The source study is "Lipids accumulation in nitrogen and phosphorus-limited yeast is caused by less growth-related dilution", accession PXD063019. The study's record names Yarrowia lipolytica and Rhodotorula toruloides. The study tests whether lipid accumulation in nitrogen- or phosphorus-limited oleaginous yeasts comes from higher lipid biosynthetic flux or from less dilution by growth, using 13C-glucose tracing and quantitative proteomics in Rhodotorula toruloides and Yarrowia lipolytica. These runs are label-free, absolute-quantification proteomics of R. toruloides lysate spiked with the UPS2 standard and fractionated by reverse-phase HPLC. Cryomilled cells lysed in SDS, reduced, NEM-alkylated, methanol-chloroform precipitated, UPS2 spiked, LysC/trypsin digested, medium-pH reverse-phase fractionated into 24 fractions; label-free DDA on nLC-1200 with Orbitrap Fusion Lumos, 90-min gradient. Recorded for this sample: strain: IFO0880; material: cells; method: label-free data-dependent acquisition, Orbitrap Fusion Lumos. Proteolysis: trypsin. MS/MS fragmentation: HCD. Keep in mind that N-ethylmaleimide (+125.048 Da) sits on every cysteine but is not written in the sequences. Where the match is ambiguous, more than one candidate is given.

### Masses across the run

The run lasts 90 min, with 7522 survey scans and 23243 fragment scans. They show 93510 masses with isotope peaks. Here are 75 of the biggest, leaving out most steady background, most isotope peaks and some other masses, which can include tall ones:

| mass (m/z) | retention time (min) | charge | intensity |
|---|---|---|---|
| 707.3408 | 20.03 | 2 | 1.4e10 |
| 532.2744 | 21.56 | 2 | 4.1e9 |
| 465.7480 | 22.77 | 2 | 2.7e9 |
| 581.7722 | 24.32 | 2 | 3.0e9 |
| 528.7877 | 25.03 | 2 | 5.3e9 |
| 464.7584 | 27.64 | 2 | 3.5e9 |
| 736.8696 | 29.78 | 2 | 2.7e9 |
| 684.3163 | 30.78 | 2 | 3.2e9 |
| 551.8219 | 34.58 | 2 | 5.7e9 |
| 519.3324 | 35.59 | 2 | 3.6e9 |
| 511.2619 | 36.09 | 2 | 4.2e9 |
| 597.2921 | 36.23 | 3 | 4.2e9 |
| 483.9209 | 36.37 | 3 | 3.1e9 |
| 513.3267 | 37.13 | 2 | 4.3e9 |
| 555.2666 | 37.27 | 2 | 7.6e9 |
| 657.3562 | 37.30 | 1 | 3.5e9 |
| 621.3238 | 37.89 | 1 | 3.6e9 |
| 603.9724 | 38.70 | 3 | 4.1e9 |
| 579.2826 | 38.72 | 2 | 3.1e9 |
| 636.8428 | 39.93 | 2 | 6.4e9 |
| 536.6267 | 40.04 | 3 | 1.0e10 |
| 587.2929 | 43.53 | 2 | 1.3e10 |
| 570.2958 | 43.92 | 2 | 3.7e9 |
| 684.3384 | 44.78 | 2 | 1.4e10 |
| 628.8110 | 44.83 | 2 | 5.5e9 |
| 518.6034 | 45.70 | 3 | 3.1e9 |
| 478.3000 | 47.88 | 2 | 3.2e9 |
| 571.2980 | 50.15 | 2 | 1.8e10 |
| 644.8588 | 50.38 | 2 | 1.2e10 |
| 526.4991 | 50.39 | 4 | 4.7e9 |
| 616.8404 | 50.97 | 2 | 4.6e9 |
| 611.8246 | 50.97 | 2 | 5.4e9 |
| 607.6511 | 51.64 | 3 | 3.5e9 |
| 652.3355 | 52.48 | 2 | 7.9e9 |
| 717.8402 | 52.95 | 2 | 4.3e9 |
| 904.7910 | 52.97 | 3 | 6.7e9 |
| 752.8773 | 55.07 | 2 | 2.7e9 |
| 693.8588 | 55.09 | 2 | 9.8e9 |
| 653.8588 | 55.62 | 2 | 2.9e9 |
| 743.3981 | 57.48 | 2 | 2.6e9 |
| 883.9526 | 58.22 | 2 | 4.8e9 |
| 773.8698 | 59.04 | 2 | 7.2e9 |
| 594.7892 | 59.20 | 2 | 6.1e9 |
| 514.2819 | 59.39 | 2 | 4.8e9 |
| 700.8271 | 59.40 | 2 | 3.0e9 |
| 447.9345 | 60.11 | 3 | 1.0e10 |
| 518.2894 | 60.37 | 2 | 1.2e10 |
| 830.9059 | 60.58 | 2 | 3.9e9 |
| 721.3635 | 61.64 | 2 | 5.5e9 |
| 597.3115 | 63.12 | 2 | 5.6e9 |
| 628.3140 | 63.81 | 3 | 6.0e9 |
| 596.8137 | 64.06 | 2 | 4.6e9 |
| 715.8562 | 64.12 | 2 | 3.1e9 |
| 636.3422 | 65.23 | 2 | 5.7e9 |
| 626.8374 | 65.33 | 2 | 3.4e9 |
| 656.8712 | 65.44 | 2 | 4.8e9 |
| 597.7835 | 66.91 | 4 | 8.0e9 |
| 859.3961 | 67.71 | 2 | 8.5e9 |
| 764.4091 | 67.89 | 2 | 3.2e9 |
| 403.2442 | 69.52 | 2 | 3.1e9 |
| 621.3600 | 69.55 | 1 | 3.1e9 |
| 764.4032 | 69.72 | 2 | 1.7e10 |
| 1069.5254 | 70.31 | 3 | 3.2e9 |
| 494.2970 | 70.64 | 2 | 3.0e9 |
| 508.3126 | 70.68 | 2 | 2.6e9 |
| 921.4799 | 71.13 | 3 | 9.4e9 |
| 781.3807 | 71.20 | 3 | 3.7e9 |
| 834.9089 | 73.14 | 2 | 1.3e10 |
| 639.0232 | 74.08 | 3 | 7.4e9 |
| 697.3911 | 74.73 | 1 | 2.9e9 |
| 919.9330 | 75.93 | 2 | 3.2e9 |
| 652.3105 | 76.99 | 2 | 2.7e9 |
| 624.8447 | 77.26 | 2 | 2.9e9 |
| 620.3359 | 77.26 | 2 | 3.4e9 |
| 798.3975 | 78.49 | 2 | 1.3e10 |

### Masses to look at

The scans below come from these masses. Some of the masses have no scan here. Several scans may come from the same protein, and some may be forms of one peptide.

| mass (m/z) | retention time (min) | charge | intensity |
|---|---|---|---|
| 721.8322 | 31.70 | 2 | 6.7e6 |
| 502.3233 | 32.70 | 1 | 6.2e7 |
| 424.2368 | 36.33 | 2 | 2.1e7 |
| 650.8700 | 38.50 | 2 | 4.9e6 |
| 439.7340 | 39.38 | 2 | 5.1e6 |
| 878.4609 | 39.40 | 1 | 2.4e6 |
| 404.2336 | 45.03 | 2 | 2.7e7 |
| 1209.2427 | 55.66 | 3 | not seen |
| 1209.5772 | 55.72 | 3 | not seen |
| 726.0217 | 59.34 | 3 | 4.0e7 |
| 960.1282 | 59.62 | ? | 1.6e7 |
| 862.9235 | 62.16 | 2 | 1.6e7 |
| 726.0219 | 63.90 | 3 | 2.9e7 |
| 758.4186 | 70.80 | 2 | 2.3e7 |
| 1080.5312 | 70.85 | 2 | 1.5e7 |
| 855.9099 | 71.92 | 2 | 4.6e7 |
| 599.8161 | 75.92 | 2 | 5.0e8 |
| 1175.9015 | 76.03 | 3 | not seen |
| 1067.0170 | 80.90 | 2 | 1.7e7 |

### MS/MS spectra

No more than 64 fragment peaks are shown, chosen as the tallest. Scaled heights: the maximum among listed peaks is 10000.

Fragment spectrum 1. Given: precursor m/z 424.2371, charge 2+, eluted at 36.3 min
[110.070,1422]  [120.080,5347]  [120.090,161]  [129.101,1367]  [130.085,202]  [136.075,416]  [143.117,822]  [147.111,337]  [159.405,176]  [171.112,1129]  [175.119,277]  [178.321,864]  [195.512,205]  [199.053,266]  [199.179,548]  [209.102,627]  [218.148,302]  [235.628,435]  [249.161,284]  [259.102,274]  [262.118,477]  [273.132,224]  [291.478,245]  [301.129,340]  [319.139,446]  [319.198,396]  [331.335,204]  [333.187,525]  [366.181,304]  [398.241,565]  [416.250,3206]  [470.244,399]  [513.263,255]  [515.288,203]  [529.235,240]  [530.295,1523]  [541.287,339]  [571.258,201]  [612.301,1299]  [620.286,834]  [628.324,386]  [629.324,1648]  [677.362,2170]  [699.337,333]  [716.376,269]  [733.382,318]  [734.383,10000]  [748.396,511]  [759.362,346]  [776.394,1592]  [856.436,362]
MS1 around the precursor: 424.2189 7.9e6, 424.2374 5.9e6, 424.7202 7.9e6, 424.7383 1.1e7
Peak labels: y1 +K = 147.111, y2 +A = 218.148, y3 +T = 319.198, y4 +P = 416.250, y5 +N = 530.295, y6 +F = 677.362, y7 +G = 734.383, b2 +IG = 171.112, y1-H2O = 129.101, y1-NH3 = 130.085, y4-H2O = 398.241, y5-NH3 = 513.263, y7-H2O = 716.376, a2 = 143.117, int(FN) = 262.118, int(GFN) = 319.139, F immonium = 120.080
Match: IGFNPTAK
Assignment confidence: 0.99
From: Zinc finger Mcm10/DnaG-type domain-containing protein (AAT19DRAFT_10532, A0A2S9ZZ15)

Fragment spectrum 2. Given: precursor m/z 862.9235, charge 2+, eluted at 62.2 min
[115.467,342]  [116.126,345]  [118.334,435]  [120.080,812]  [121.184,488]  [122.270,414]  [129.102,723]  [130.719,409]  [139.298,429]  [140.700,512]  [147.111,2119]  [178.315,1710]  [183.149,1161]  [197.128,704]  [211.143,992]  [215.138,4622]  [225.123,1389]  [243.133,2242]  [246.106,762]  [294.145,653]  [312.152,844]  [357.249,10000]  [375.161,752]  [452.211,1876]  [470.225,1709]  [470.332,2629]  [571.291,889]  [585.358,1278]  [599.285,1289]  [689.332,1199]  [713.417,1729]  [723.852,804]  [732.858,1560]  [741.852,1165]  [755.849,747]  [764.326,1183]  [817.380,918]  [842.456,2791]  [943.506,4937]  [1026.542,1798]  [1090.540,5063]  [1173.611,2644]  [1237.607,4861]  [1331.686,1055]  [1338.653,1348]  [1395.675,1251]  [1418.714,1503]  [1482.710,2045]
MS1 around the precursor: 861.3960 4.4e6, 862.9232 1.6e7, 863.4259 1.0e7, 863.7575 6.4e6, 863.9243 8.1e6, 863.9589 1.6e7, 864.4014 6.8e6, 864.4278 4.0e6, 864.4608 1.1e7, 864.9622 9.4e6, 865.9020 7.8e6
Peak labels: y1 +K = 147.111, y3 +PI = 357.249, y4 +L = 470.332, y5 +D = 585.358, y6 +Q = 713.417, y7 +E = 842.456, y8 +T = 943.506, y9 +M[Oxidation] = 1090.540, y10 +F = 1237.607, y11 +T = 1338.653, y12 +G = 1395.675, y13 +S = 1482.710, y13^2+ = 741.852, b2 +EL = 243.133, y1-H2O = 129.102, y9-CH4SO = 1026.542, y10-CH4SO = 1173.611, y12-CH4SO = 1331.686, y12-H2O^2+ = 689.332, y13-CH4SO = 1418.714, y13-H2O^2+ = 732.858, b2-H2O = 225.123, b3-H2O = 312.152, b5-H2O = 470.225, b7-H2O = 764.326, a2 = 215.138, int(LP-CO) = 183.149, int(LP) = 211.143, int(SGT) = 246.106, F immonium = 120.080
Match: ELSGTFM[Oxidation]TEQDLPIK
Assignment confidence: 0.99
From: Translation initiation factor eIF2B subunit beta (AAT19DRAFT_9064, A0A2T0AJ27)

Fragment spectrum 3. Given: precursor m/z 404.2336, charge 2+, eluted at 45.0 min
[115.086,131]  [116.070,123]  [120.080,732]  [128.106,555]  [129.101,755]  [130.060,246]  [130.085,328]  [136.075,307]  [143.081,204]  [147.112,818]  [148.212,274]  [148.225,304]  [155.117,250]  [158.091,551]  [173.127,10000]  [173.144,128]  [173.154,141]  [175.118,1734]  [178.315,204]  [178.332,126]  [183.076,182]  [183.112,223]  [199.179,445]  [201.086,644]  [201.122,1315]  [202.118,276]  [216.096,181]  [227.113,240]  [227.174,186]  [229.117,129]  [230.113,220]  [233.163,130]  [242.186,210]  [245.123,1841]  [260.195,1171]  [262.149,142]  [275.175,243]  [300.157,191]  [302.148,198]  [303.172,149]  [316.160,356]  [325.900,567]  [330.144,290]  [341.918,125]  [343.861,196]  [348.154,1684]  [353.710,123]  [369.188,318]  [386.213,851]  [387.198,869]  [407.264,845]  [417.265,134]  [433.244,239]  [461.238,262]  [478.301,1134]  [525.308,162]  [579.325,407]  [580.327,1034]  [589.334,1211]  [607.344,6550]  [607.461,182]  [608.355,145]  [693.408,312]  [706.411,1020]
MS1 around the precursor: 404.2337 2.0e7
Peak labels: y1 +K = 147.112, y2 +L = 260.195, y3 +F = 407.264, y4 +A = 478.301, y5 +E = 607.344, y6 +V = 706.411, y6^2+ = 353.710, b2 +TV = 201.122, y1-H2O = 129.101, y1-NH3 = 130.085, y2-H2O = 242.186, y5-H2O = 589.334, b2-H2O = 183.112, a2 = 173.127, int(EA-H2O) = 183.076, int(EA) = 201.086, int(VE) = 229.117, int(VEA) = 300.157, int(EAF-H2O) = 330.144, int(EAF) = 348.154, int(EAFL) = 461.238, F immonium = 120.080
Match: TVEAFLK
Assignment confidence: 0.95
From: Translation initiation factor eIF2B subunit beta (AAT19DRAFT_9064, A0A2T0AJ27)

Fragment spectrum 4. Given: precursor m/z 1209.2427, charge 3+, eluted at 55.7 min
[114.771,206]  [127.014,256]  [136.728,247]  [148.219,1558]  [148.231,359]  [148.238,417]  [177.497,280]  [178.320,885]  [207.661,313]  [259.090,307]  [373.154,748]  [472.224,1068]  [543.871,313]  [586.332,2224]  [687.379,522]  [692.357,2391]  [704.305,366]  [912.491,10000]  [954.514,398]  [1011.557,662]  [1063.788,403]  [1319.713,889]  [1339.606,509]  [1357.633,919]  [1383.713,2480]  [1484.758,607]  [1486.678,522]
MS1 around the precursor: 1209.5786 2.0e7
Peak labels: y5 = 586.332, y6 +T = 687.379, y8 +PQ = 912.491, y9 +V = 1011.557, y12 +PM[Oxidation]Q = 1383.713, y12^2+ = 692.357, y13 +T = 1484.758, b2 +EE = 259.090, b12 = 1357.633, b13 +E = 1486.678, y12-CH4SO = 1319.713, int(PM[Oxidation]Q) = 373.154, int(PM[Oxidation]QV) = 472.224
Match: EEYQTALSNHLAETGGPSGAQTPM[Oxidation]QVPQTPSLNR
Assignment confidence: 0.90
From: Translation initiation factor eIF2B subunit beta (AAT19DRAFT_9064, A0A2T0AJ27)

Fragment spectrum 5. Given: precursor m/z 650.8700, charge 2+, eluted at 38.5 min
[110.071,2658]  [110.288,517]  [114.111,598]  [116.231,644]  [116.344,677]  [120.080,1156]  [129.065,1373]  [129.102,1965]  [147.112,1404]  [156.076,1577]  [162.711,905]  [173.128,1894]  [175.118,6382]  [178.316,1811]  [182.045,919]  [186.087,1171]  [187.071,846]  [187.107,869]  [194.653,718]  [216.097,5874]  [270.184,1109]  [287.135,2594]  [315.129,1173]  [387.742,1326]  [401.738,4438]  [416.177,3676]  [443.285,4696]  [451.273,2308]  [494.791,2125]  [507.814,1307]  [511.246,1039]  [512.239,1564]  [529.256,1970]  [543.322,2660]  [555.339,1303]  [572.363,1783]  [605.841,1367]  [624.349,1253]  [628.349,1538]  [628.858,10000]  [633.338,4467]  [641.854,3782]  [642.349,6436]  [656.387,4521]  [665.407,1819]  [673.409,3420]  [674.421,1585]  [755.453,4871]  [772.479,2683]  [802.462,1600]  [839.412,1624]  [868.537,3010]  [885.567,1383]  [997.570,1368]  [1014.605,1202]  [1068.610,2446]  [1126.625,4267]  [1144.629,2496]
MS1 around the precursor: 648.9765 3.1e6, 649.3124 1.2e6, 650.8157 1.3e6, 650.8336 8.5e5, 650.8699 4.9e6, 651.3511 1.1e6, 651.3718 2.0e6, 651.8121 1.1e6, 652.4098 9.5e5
Peak labels: y1 +R = 175.118, y5 = 572.363, y6 +T = 673.409, y7 +V = 772.479, y8 +L = 885.567, y8^2+ = 443.285, y9 +E = 1014.605, y10^2+ +A = 543.322, b2 +TN = 216.097, b3 +A = 287.135, b4 +E = 416.177, b5 +L = 529.256, b11 = 1126.625, y5-NH3 = 555.339, y6-NH3 = 656.387, y7-NH3 = 755.453, y8-NH3 = 868.537, y9-NH3 = 997.570, y10-NH3 = 1068.610, b5-H2O = 511.246, b5-NH3 = 512.239, parent-NH3^2+ = 642.349, int(AG) = 129.065, int(NA) = 186.087, int(NAE) = 315.129
Match: TNAELVTAGLRR
Assignment confidence: 0.99
From: Putative lipoate-protein ligase A (FGENESH: predicted gene_5.125, A0A0K3CAD9)

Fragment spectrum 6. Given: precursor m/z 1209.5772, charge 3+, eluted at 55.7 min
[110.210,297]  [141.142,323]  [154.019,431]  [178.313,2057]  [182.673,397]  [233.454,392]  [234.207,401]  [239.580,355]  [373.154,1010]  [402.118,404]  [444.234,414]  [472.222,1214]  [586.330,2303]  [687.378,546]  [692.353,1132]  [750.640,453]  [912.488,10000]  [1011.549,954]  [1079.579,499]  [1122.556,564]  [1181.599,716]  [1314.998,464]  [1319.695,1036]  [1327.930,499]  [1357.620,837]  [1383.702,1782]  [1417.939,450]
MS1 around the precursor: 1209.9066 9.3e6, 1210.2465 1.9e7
Peak labels: y5 = 586.330, y6 +T = 687.378, y8 +PQ = 912.488, y9 +V = 1011.549, y12 +PM[Oxidation]Q = 1383.702, y12^2+ = 692.353, b12 = 1357.620, int(PM[Oxidation]Q) = 373.154, int(PM[Oxidation]QV) = 472.222
Match: EEYQTALSNHLAETGGPSGAQTPM[Oxidation]QVPQTPSLNR via the M+1 peak
Assignment confidence: 0.55
From: Translation initiation factor eIF2B subunit beta (AAT19DRAFT_9064, A0A2T0AJ27), if the peptide is right

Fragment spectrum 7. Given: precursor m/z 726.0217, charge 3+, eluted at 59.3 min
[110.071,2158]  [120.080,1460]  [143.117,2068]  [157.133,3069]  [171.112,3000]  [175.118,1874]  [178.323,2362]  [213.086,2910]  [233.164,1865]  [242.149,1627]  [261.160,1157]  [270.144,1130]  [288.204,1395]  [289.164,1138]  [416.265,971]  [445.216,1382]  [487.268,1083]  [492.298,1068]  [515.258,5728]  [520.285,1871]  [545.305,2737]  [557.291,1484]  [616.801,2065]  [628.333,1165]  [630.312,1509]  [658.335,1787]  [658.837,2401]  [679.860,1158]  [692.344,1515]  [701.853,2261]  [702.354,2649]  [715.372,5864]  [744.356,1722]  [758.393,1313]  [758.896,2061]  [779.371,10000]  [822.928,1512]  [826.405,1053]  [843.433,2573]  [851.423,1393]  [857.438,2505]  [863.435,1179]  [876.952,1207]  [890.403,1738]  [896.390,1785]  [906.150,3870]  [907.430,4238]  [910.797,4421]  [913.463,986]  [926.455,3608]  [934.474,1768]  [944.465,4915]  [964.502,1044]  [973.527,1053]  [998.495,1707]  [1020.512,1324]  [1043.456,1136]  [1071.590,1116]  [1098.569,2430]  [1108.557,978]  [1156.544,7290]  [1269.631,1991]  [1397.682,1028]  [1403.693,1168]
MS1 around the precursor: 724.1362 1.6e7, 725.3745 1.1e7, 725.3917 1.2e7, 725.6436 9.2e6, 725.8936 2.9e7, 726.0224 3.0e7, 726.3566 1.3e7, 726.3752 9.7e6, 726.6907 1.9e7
Peak labels: y1 +R = 175.118, y2 +I = 288.204, y3 +Q = 416.265, y4 +E = 545.305, y5 +M[Oxidation] = 692.344, y6 +S = 779.371, y7 +Q = 907.430, y8 +L = 1020.512, y10^2+ +PD = 616.801, b2 +IF = 261.160, b5 +TMH = 630.312, b7 +GG = 744.356, b8 +L = 857.438, b9 +S = 944.465, b11 +PD = 1156.544, b12 +L = 1269.631, b13 +Q = 1397.682, y6-CH4SO = 715.372, y7-CH4SO = 843.433, y7-NH3 = 890.403, y7-H2O^2+ = 445.216, b9-H2O = 926.455, a2 = 233.164, int(GL-CO) = 143.117, int(GL) = 171.112, int(PD) = 213.086, int(LQ) = 242.149, H immonium = 110.071, F immonium = 120.080
Match: IFTMHGGLSPDLQSM[Oxidation]EQIR
Assignment confidence: 0.99
From: Serine/threonine-protein phosphatase (AAT19DRAFT_11453, A0A061BFT5)

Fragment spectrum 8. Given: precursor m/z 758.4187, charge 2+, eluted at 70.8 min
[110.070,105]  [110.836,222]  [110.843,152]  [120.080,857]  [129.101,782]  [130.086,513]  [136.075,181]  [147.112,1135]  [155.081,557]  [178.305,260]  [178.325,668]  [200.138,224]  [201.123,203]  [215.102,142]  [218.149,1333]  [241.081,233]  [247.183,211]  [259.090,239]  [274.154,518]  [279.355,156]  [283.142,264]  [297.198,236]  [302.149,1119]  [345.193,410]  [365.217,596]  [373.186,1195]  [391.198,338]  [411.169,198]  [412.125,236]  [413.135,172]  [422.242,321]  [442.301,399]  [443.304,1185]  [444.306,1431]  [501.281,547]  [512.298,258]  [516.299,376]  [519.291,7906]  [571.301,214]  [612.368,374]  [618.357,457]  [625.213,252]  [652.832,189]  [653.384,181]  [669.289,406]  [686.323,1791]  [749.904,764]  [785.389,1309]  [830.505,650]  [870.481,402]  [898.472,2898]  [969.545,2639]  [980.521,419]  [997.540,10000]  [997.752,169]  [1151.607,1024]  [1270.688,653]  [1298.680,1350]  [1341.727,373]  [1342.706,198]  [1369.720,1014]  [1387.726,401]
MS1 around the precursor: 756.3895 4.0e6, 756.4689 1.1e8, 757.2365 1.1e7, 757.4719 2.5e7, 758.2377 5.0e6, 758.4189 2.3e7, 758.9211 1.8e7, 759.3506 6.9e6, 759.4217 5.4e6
Peak labels: y1 +K = 147.112, y2 +A = 218.149, y3 +F = 365.217, y4 +G = 422.242, y5 +P = 519.291, y6 +V = 618.357, y8 +VL = 830.505, b4 = 571.301, b5 +D = 686.323, b6 +V = 785.389, b7 +L = 898.472, b8 +V = 997.540, b10 +PG = 1151.607, b11 +F = 1298.680, b12 +A = 1369.720, y1-H2O = 129.101, y1-NH3 = 130.086, y2-H2O = 200.138, y2-NH3 = 201.123, y12-H2O = 1341.727, y12-NH3 = 1342.706, b5-NH3 = 669.289, b8-NH3 = 980.521, a7 = 870.481, a8 = 969.545, a11 = 1270.688, parent-NH3^2+ = 749.904, int(PG) = 155.081, int(DV) = 215.102, int(PGF) = 302.149, int(PGFA) = 373.186, F immonium = 120.080
Match: RVWEDVLVPGFAK
Assignment confidence: 0.99
From: BY PROTMAP: gi|647398085|emb|CDR41712.1| RHTO0S06e04676g1_1 [Rhodosporidium toruloides] (FGENESH: predicted gene_3.367, A0A0K3CBY4)

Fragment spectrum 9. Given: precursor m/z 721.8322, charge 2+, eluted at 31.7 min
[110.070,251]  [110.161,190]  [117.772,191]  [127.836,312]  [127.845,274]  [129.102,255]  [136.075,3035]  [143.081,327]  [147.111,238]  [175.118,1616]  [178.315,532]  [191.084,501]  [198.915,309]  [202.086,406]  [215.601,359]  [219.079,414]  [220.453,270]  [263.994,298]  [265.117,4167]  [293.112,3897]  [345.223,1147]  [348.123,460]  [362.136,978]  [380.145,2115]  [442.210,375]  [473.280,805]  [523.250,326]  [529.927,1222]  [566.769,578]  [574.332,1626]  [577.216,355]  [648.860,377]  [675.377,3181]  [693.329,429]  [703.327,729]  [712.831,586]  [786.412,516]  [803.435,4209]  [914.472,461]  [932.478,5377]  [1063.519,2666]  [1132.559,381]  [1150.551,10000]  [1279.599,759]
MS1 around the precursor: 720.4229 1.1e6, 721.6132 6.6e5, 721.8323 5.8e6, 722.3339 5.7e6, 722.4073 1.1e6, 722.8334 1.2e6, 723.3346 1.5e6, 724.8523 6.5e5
Peak labels: y1 +R = 175.118, y3 +AV = 345.223, y4 +Q = 473.280, y5 +T = 574.332, y6 +T = 675.377, y7 +Q = 803.435, y8 +E = 932.478, y9 +M = 1063.519, y10 +S = 1150.551, y11 +E = 1279.599, b2 +YE = 293.112, b3 +S = 380.145, y7-NH3 = 786.412, y8-H2O = 914.472, y10-H2O^2+ = 566.769, b3-H2O = 362.136, a2 = 265.117, parent-H2O^2+ = 712.831, int(SM-CO) = 191.084, int(SM) = 219.079, int(ESM) = 348.123, Y immonium = 136.075
Match: YESMEQTTQAVR
Assignment confidence: 0.99
From: Putative lipoate-protein ligase A (FGENESH: predicted gene_5.125, A0A0K3CAD9)

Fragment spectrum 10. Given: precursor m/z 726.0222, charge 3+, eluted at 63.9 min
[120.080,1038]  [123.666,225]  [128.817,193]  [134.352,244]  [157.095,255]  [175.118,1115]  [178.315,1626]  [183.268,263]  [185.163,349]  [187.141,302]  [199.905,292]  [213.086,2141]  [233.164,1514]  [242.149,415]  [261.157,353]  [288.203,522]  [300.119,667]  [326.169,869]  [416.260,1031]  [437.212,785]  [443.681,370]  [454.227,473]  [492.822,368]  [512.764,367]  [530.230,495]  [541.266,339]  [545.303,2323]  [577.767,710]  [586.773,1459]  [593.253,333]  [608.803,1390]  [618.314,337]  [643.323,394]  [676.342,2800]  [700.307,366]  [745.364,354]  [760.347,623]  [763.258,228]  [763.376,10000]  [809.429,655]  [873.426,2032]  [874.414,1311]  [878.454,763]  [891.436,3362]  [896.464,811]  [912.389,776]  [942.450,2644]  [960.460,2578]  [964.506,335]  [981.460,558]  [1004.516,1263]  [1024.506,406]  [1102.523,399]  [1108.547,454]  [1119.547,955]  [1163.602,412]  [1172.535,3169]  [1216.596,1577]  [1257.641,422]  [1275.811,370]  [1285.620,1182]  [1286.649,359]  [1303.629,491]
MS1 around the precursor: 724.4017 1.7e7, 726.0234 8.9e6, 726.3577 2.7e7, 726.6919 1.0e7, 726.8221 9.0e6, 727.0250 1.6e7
The same precursor as scan 7, but 5 min later. A modification may sit on another residue here, which would move the fragments between the two sites. Shared peaks include scan 7's b2, y1, y2, y3 and y4.
Peak labels: y1 +R = 175.118, y2 +I = 288.203, y3 +Q = 416.260, y4 +E = 545.303, y5 +M = 676.342, y6 +S = 763.376, y7 +Q = 891.436, y8 +L = 1004.516, y9 +D = 1119.547, y10 +P = 1216.596, y10^2+ = 608.803, y11 +S = 1303.629, b2 +IF = 261.157, b7 = 760.347, b8 +L = 873.426, b8^2+ = 437.212, b9 +S = 960.460, b11 +PD = 1172.535, b11^2+ = 586.773, b12 +L = 1285.620, b12^2+ = 643.323, y6-H2O = 745.364, y7-NH3 = 874.414, y9-NH3 = 1102.523, b8-CH4SO = 809.429, b9-CH4SO = 896.464, b9-H2O = 942.450, b11-CH4SO = 1108.547, b11-H2O^2+ = 577.767, a2 = 233.164, int(PD) = 213.086, int(LQ) = 242.149, int(SPD) = 300.119, int(PDL) = 326.169, int(PDLQ) = 454.227, F immonium = 120.080
Match: IFTM[Oxidation]HGGLSPDLQSMEQIR
Assignment confidence: 0.99
From: Serine/threonine-protein phosphatase (AAT19DRAFT_11453, A0A061BFT5)

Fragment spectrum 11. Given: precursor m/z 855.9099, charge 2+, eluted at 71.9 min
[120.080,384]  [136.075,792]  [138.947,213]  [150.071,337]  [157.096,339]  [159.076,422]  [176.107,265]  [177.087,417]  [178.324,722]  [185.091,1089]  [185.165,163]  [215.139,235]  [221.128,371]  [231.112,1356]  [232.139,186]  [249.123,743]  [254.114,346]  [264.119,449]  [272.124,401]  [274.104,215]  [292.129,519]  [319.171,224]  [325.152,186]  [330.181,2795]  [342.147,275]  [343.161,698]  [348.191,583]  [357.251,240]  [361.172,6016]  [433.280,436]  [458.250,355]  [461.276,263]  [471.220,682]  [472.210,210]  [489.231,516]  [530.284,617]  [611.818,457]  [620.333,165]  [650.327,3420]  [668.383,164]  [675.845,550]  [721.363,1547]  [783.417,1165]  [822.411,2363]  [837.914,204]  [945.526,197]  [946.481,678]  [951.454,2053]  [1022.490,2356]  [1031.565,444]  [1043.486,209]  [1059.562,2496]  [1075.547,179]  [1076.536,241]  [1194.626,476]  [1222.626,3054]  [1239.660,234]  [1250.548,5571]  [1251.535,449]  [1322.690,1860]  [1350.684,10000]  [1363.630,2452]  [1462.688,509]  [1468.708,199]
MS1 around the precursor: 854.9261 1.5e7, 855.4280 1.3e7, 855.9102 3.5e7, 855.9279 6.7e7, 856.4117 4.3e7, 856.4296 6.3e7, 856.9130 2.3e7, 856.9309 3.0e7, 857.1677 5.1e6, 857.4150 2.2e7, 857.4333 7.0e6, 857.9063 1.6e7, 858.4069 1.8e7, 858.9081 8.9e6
Peak labels: y2 +GR = 232.139, y3 +S = 319.171, y6 +PSF = 650.327, y7 +A = 721.363, y8 +T = 822.411, y9 +E = 951.454, y10 +A = 1022.490, y11 +C = 1250.548, y12 +I = 1363.630, y13 +V = 1462.688, b2 +FT = 249.123, b3 +V = 348.191, b4 +I = 461.276, b2-H2O = 231.112, b3-H2O = 330.181, b9-H2O = 1043.486, a2 = 221.128, a4 = 433.280, int(PS-CO) = 157.096, int(PS) = 185.091, int(FSG) = 292.129, int(IC) = 342.147, F immonium = 120.080
Match: FTVICAETAPSFSGR
Assignment confidence: 0.99
From: Translation initiation factor eIF2B subunit beta (AAT19DRAFT_9064, A0A2T0AJ27)
Likely co-fragmented peptide: GPFRPIDYLYQPSSA (2+), giving y2 = 177.087, y3 = 264.119, y4 = 361.172, b4 = 458.250, y5 = 489.231, b6 = 668.383, b7 = 783.417, b8 = 946.481, b9 = 1059.562, b10 = 1222.626, b11 = 1350.684

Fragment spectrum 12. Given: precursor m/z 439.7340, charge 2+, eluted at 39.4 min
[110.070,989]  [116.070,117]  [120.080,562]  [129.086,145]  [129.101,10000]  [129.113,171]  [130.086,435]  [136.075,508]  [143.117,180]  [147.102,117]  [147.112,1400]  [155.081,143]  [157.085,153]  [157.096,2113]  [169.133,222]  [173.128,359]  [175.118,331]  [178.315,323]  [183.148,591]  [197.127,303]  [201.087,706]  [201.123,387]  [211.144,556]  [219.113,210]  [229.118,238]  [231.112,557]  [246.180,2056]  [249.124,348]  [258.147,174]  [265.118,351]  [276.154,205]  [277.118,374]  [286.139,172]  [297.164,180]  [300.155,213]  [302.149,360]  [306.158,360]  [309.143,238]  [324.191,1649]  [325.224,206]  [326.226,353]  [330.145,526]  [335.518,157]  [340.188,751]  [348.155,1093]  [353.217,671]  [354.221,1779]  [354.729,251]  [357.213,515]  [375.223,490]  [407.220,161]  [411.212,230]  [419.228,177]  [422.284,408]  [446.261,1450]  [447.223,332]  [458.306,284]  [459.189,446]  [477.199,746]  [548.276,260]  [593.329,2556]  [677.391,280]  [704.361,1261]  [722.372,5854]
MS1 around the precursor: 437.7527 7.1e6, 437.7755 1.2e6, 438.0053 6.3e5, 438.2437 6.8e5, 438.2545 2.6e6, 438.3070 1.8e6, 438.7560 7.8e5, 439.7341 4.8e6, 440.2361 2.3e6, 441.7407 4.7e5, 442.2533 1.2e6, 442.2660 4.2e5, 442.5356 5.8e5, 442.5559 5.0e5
Peak labels: y1 +K = 147.112, y2 +V = 246.180, y3 +E = 375.223, y4 +A = 446.261, y5 +F = 593.329, y5^2+ = 297.164, y6 +E = 722.372, b2 +GV = 157.096, b3 +E = 286.139, y1-NH3 = 130.086, y3-H2O = 357.213, y6-H2O = 704.361, a2 = 129.101, a3 = 258.147, int(AE) = 201.087, int(VE-CO) = 201.123, int(FA) = 219.113, int(VE) = 229.118, int(EF-CO) = 249.124, int(EF) = 277.118, int(AEV) = 300.155, int(EFA-H2O) = 330.145, int(EFA) = 348.155, int(VEFA) = 447.223, int(EFAE) = 477.199, F immonium = 120.080
Match: GVEFAEVK
Assignment confidence: 0.99
From: N-acetyl-D-glucosamine kinase (FGENESH: predicted gene_13.150, A0A0K3CLD4)

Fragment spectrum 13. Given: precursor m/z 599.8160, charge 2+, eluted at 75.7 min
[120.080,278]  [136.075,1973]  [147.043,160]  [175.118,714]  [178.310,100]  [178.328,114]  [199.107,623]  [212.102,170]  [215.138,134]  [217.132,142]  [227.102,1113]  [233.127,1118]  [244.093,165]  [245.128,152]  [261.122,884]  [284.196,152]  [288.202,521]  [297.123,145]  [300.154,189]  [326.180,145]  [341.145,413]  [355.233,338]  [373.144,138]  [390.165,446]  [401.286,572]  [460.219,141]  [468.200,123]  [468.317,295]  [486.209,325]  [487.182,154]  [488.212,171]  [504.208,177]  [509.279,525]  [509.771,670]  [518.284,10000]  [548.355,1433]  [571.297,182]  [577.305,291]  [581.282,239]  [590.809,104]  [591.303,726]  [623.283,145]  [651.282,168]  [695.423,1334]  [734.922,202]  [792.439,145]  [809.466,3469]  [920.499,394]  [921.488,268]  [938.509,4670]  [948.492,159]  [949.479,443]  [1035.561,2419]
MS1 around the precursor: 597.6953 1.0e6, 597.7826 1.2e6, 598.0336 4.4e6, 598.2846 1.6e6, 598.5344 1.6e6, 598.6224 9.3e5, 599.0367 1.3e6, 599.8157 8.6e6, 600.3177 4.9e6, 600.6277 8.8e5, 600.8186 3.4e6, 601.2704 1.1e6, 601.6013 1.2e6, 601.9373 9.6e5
Peak labels: y1 +R = 175.118, y2 +L = 288.202, y3 +I = 401.286, y4 +F = 548.355, y5 +F = 695.423, y6 +N = 809.466, y7 +E = 938.509, y8 +P = 1035.561, y8^2+ = 518.284, b2 +YP = 261.122, b3 +E = 390.165, b4 +N = 504.208, b5 +F = 651.282, y6-NH3 = 792.439, y7-H2O = 920.499, y7-NH3 = 921.488, y8-H2O^2+ = 509.279, y8-NH3^2+ = 509.771, b4-NH3 = 487.182, a2 = 233.127, a5 = 623.283, parent-H2O^2+ = 590.809, parent-NH3^2+ = 591.303, int(PE-CO) = 199.107, int(PE) = 227.102, int(EN) = 244.093, int(PEN) = 341.145, int(PENF) = 488.212, F immonium = 120.080, Y immonium = 136.075
Match: YPENFFILR
Assignment confidence: 0.75
Other possibilities: YPENFFLLR [0.20]
These differ only by I and L, which have the same mass.
From: Serine/threonine-protein phosphatase (AAT19DRAFT_11453, A0A061BFT5)

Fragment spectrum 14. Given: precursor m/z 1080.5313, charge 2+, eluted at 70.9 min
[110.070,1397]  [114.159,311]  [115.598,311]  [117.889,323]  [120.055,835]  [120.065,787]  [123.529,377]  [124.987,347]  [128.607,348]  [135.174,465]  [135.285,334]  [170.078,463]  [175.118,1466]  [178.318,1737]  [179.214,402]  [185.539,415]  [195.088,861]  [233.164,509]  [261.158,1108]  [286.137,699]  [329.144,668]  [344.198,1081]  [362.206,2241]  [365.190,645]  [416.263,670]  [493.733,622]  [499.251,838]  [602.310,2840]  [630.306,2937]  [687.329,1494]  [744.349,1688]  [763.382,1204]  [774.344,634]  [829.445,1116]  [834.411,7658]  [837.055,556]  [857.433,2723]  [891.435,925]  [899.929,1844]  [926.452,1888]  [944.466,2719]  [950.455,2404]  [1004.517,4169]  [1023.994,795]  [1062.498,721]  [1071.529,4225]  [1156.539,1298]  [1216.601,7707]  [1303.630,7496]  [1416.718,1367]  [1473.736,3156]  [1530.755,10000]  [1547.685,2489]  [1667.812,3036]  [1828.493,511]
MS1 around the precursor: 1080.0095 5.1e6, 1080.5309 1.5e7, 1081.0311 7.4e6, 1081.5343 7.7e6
Against scan 7, this peptide measures about 16.00 Da lighter. Recurring here: that scan's b2, b5, b7, b8, b9, b11, y1 and y3. Moved by the same mass: that scan's y6 to 763.382, y7 to 891.435, y8 to 1004.517.
Peak labels: y1 +R = 175.118, y3 +QI = 416.263, y6 +SME = 763.382, y7 +Q = 891.435, y8 +L = 1004.517, y10 +PD = 1216.601, y11 +S = 1303.630, y12 +L = 1416.718, y13 +G = 1473.736, y14 +G = 1530.755, y15 +H = 1667.812, y15^2+ = 834.411, y16^2+ +M = 899.929, y17^2+ +T = 950.455, y18^2+ +F = 1023.994, b2 +IF = 261.158, b3 +T = 362.206, b5 +MH = 630.306, b6 +G = 687.329, b7 +G = 744.349, b8 +L = 857.433, b9 +S = 944.466, b11 +PD = 1156.539, b3-H2O = 344.198, b9-H2O = 926.452, a2 = 233.164, a5 = 602.310, parent-H2O^2+ = 1071.529, int(HG) = 195.088, int(HGGL) = 365.190, H immonium = 110.070
Match: IFTMHGGLSPDLQSMEQIR
Assignment confidence: 0.99
From: Serine/threonine-protein phosphatase (AAT19DRAFT_11453, A0A061BFT5)

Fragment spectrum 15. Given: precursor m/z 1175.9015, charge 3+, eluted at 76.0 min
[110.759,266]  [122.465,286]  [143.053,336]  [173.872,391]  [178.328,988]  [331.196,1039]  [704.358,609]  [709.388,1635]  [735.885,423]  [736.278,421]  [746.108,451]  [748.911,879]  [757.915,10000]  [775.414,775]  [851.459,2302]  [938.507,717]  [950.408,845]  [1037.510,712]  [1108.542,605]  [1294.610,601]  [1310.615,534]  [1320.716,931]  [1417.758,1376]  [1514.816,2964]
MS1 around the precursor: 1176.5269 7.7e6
Peak labels: y3 +PSK = 331.196, y9 = 851.459, y10 +S = 938.507, y14 = 1320.716, y15 +P = 1417.758, y15^2+ = 709.388, y16 +P = 1514.816, y16^2+ = 757.915, b7 = 775.414, b9 +FD = 1037.510, b10 +A = 1108.542, b12 +GE = 1294.610, y16-H2O^2+ = 748.911
Match: TRFDALAFDAGESSGDEELPPPATLSPPGPATPSK
Assignment confidence: 0.90
From: Phosphatidate cytidylyltransferase (FGENESH: predicted gene_3.119, A0A0K3CAZ9)

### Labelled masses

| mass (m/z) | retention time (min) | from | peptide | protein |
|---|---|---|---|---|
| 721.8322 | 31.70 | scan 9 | YESMEQTTQAVR | Putative lipoate-protein ligase A (A0A0K3CAD9) |
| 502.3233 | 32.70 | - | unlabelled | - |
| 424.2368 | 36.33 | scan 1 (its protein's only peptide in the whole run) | IGFNPTAK | Zinc finger Mcm10/DnaG-type domain-containing protein (A0A2S9ZZ15) (rests on one peptide) |
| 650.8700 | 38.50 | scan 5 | TNAELVTAGLRR | Putative lipoate-protein ligase A (A0A0K3CAD9) |
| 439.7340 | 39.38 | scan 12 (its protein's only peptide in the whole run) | GVEFAEVK | N-acetyl-D-glucosamine kinase (A0A0K3CLD4) (rests on one peptide) |
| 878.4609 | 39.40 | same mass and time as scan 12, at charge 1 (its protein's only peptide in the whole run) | GVEFAEVK | N-acetyl-D-glucosamine kinase (A0A0K3CLD4) (rests on one peptide) |
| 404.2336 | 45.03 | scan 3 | TVEAFLK | Translation initiation factor eIF2B subunit beta (A0A2T0AJ27) |
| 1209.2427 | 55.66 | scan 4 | EEYQTALSNHLAETGGPSGAQTPM[Oxidation]QVPQTPSLNR | Translation initiation factor eIF2B subunit beta (A0A2T0AJ27) |
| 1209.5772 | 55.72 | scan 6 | EEYQTALSNHLAETGGPSGAQTPM[Oxidation]QVPQTPSLNR via the M+1 peak (uncertain) | Translation initiation factor eIF2B subunit beta (A0A2T0AJ27), if the peptide is right |
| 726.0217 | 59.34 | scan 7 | IFTMHGGLSPDLQSM[Oxidation]EQIR | Serine/threonine-protein phosphatase (A0A061BFT5) |
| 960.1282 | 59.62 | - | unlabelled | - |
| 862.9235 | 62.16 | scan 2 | ELSGTFM[Oxidation]TEQDLPIK | Translation initiation factor eIF2B subunit beta (A0A2T0AJ27) |
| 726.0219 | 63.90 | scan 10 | IFTM[Oxidation]HGGLSPDLQSMEQIR | Serine/threonine-protein phosphatase (A0A061BFT5) |
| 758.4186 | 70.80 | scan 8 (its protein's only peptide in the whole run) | RVWEDVLVPGFAK | BY PROTMAP: gi|647398085|emb|CDR41712.1| RHTO0S06e04676g1_1 [Rhodosporidium toruloides] (A0A0K3CBY4) (rests on one peptide) |
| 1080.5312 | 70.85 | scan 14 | IFTMHGGLSPDLQSMEQIR | Serine/threonine-protein phosphatase (A0A061BFT5) |
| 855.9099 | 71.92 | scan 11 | FTVICAETAPSFSGR | Translation initiation factor eIF2B subunit beta (A0A2T0AJ27) |
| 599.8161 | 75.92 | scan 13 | YPENFFILR (I or L uncertain) | Serine/threonine-protein phosphatase (A0A061BFT5) |
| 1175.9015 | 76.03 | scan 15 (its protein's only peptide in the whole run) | TRFDALAFDAGESSGDEELPPPATLSPPGPATPSK | Phosphatidate cytidylyltransferase (A0A0K3CAZ9) (rests on one peptide) |
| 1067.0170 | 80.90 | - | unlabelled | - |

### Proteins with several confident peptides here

- Scans 2, 3, 4 and 11: 4 peptides of Translation initiation factor eIF2B subunit beta (AAT19DRAFT_9064, A0A2T0AJ27). These scans cover residues 92-140, 271-277 and 285-299 of its 453 residues. Scan 6 may belong here too.
- Scans 5 and 9: 2 peptides of Putative lipoate-protein ligase A (FGENESH: predicted gene_5.125, A0A0K3CAD9). These scans cover residues 135-146 and 338-349 of its 370 residues.
- Scans 7, 10, 13 and 14: 2 peptides of Serine/threonine-protein phosphatase (AAT19DRAFT_11453, A0A061BFT5). These scans cover residues 115-123 and 170-188 of its 328 residues.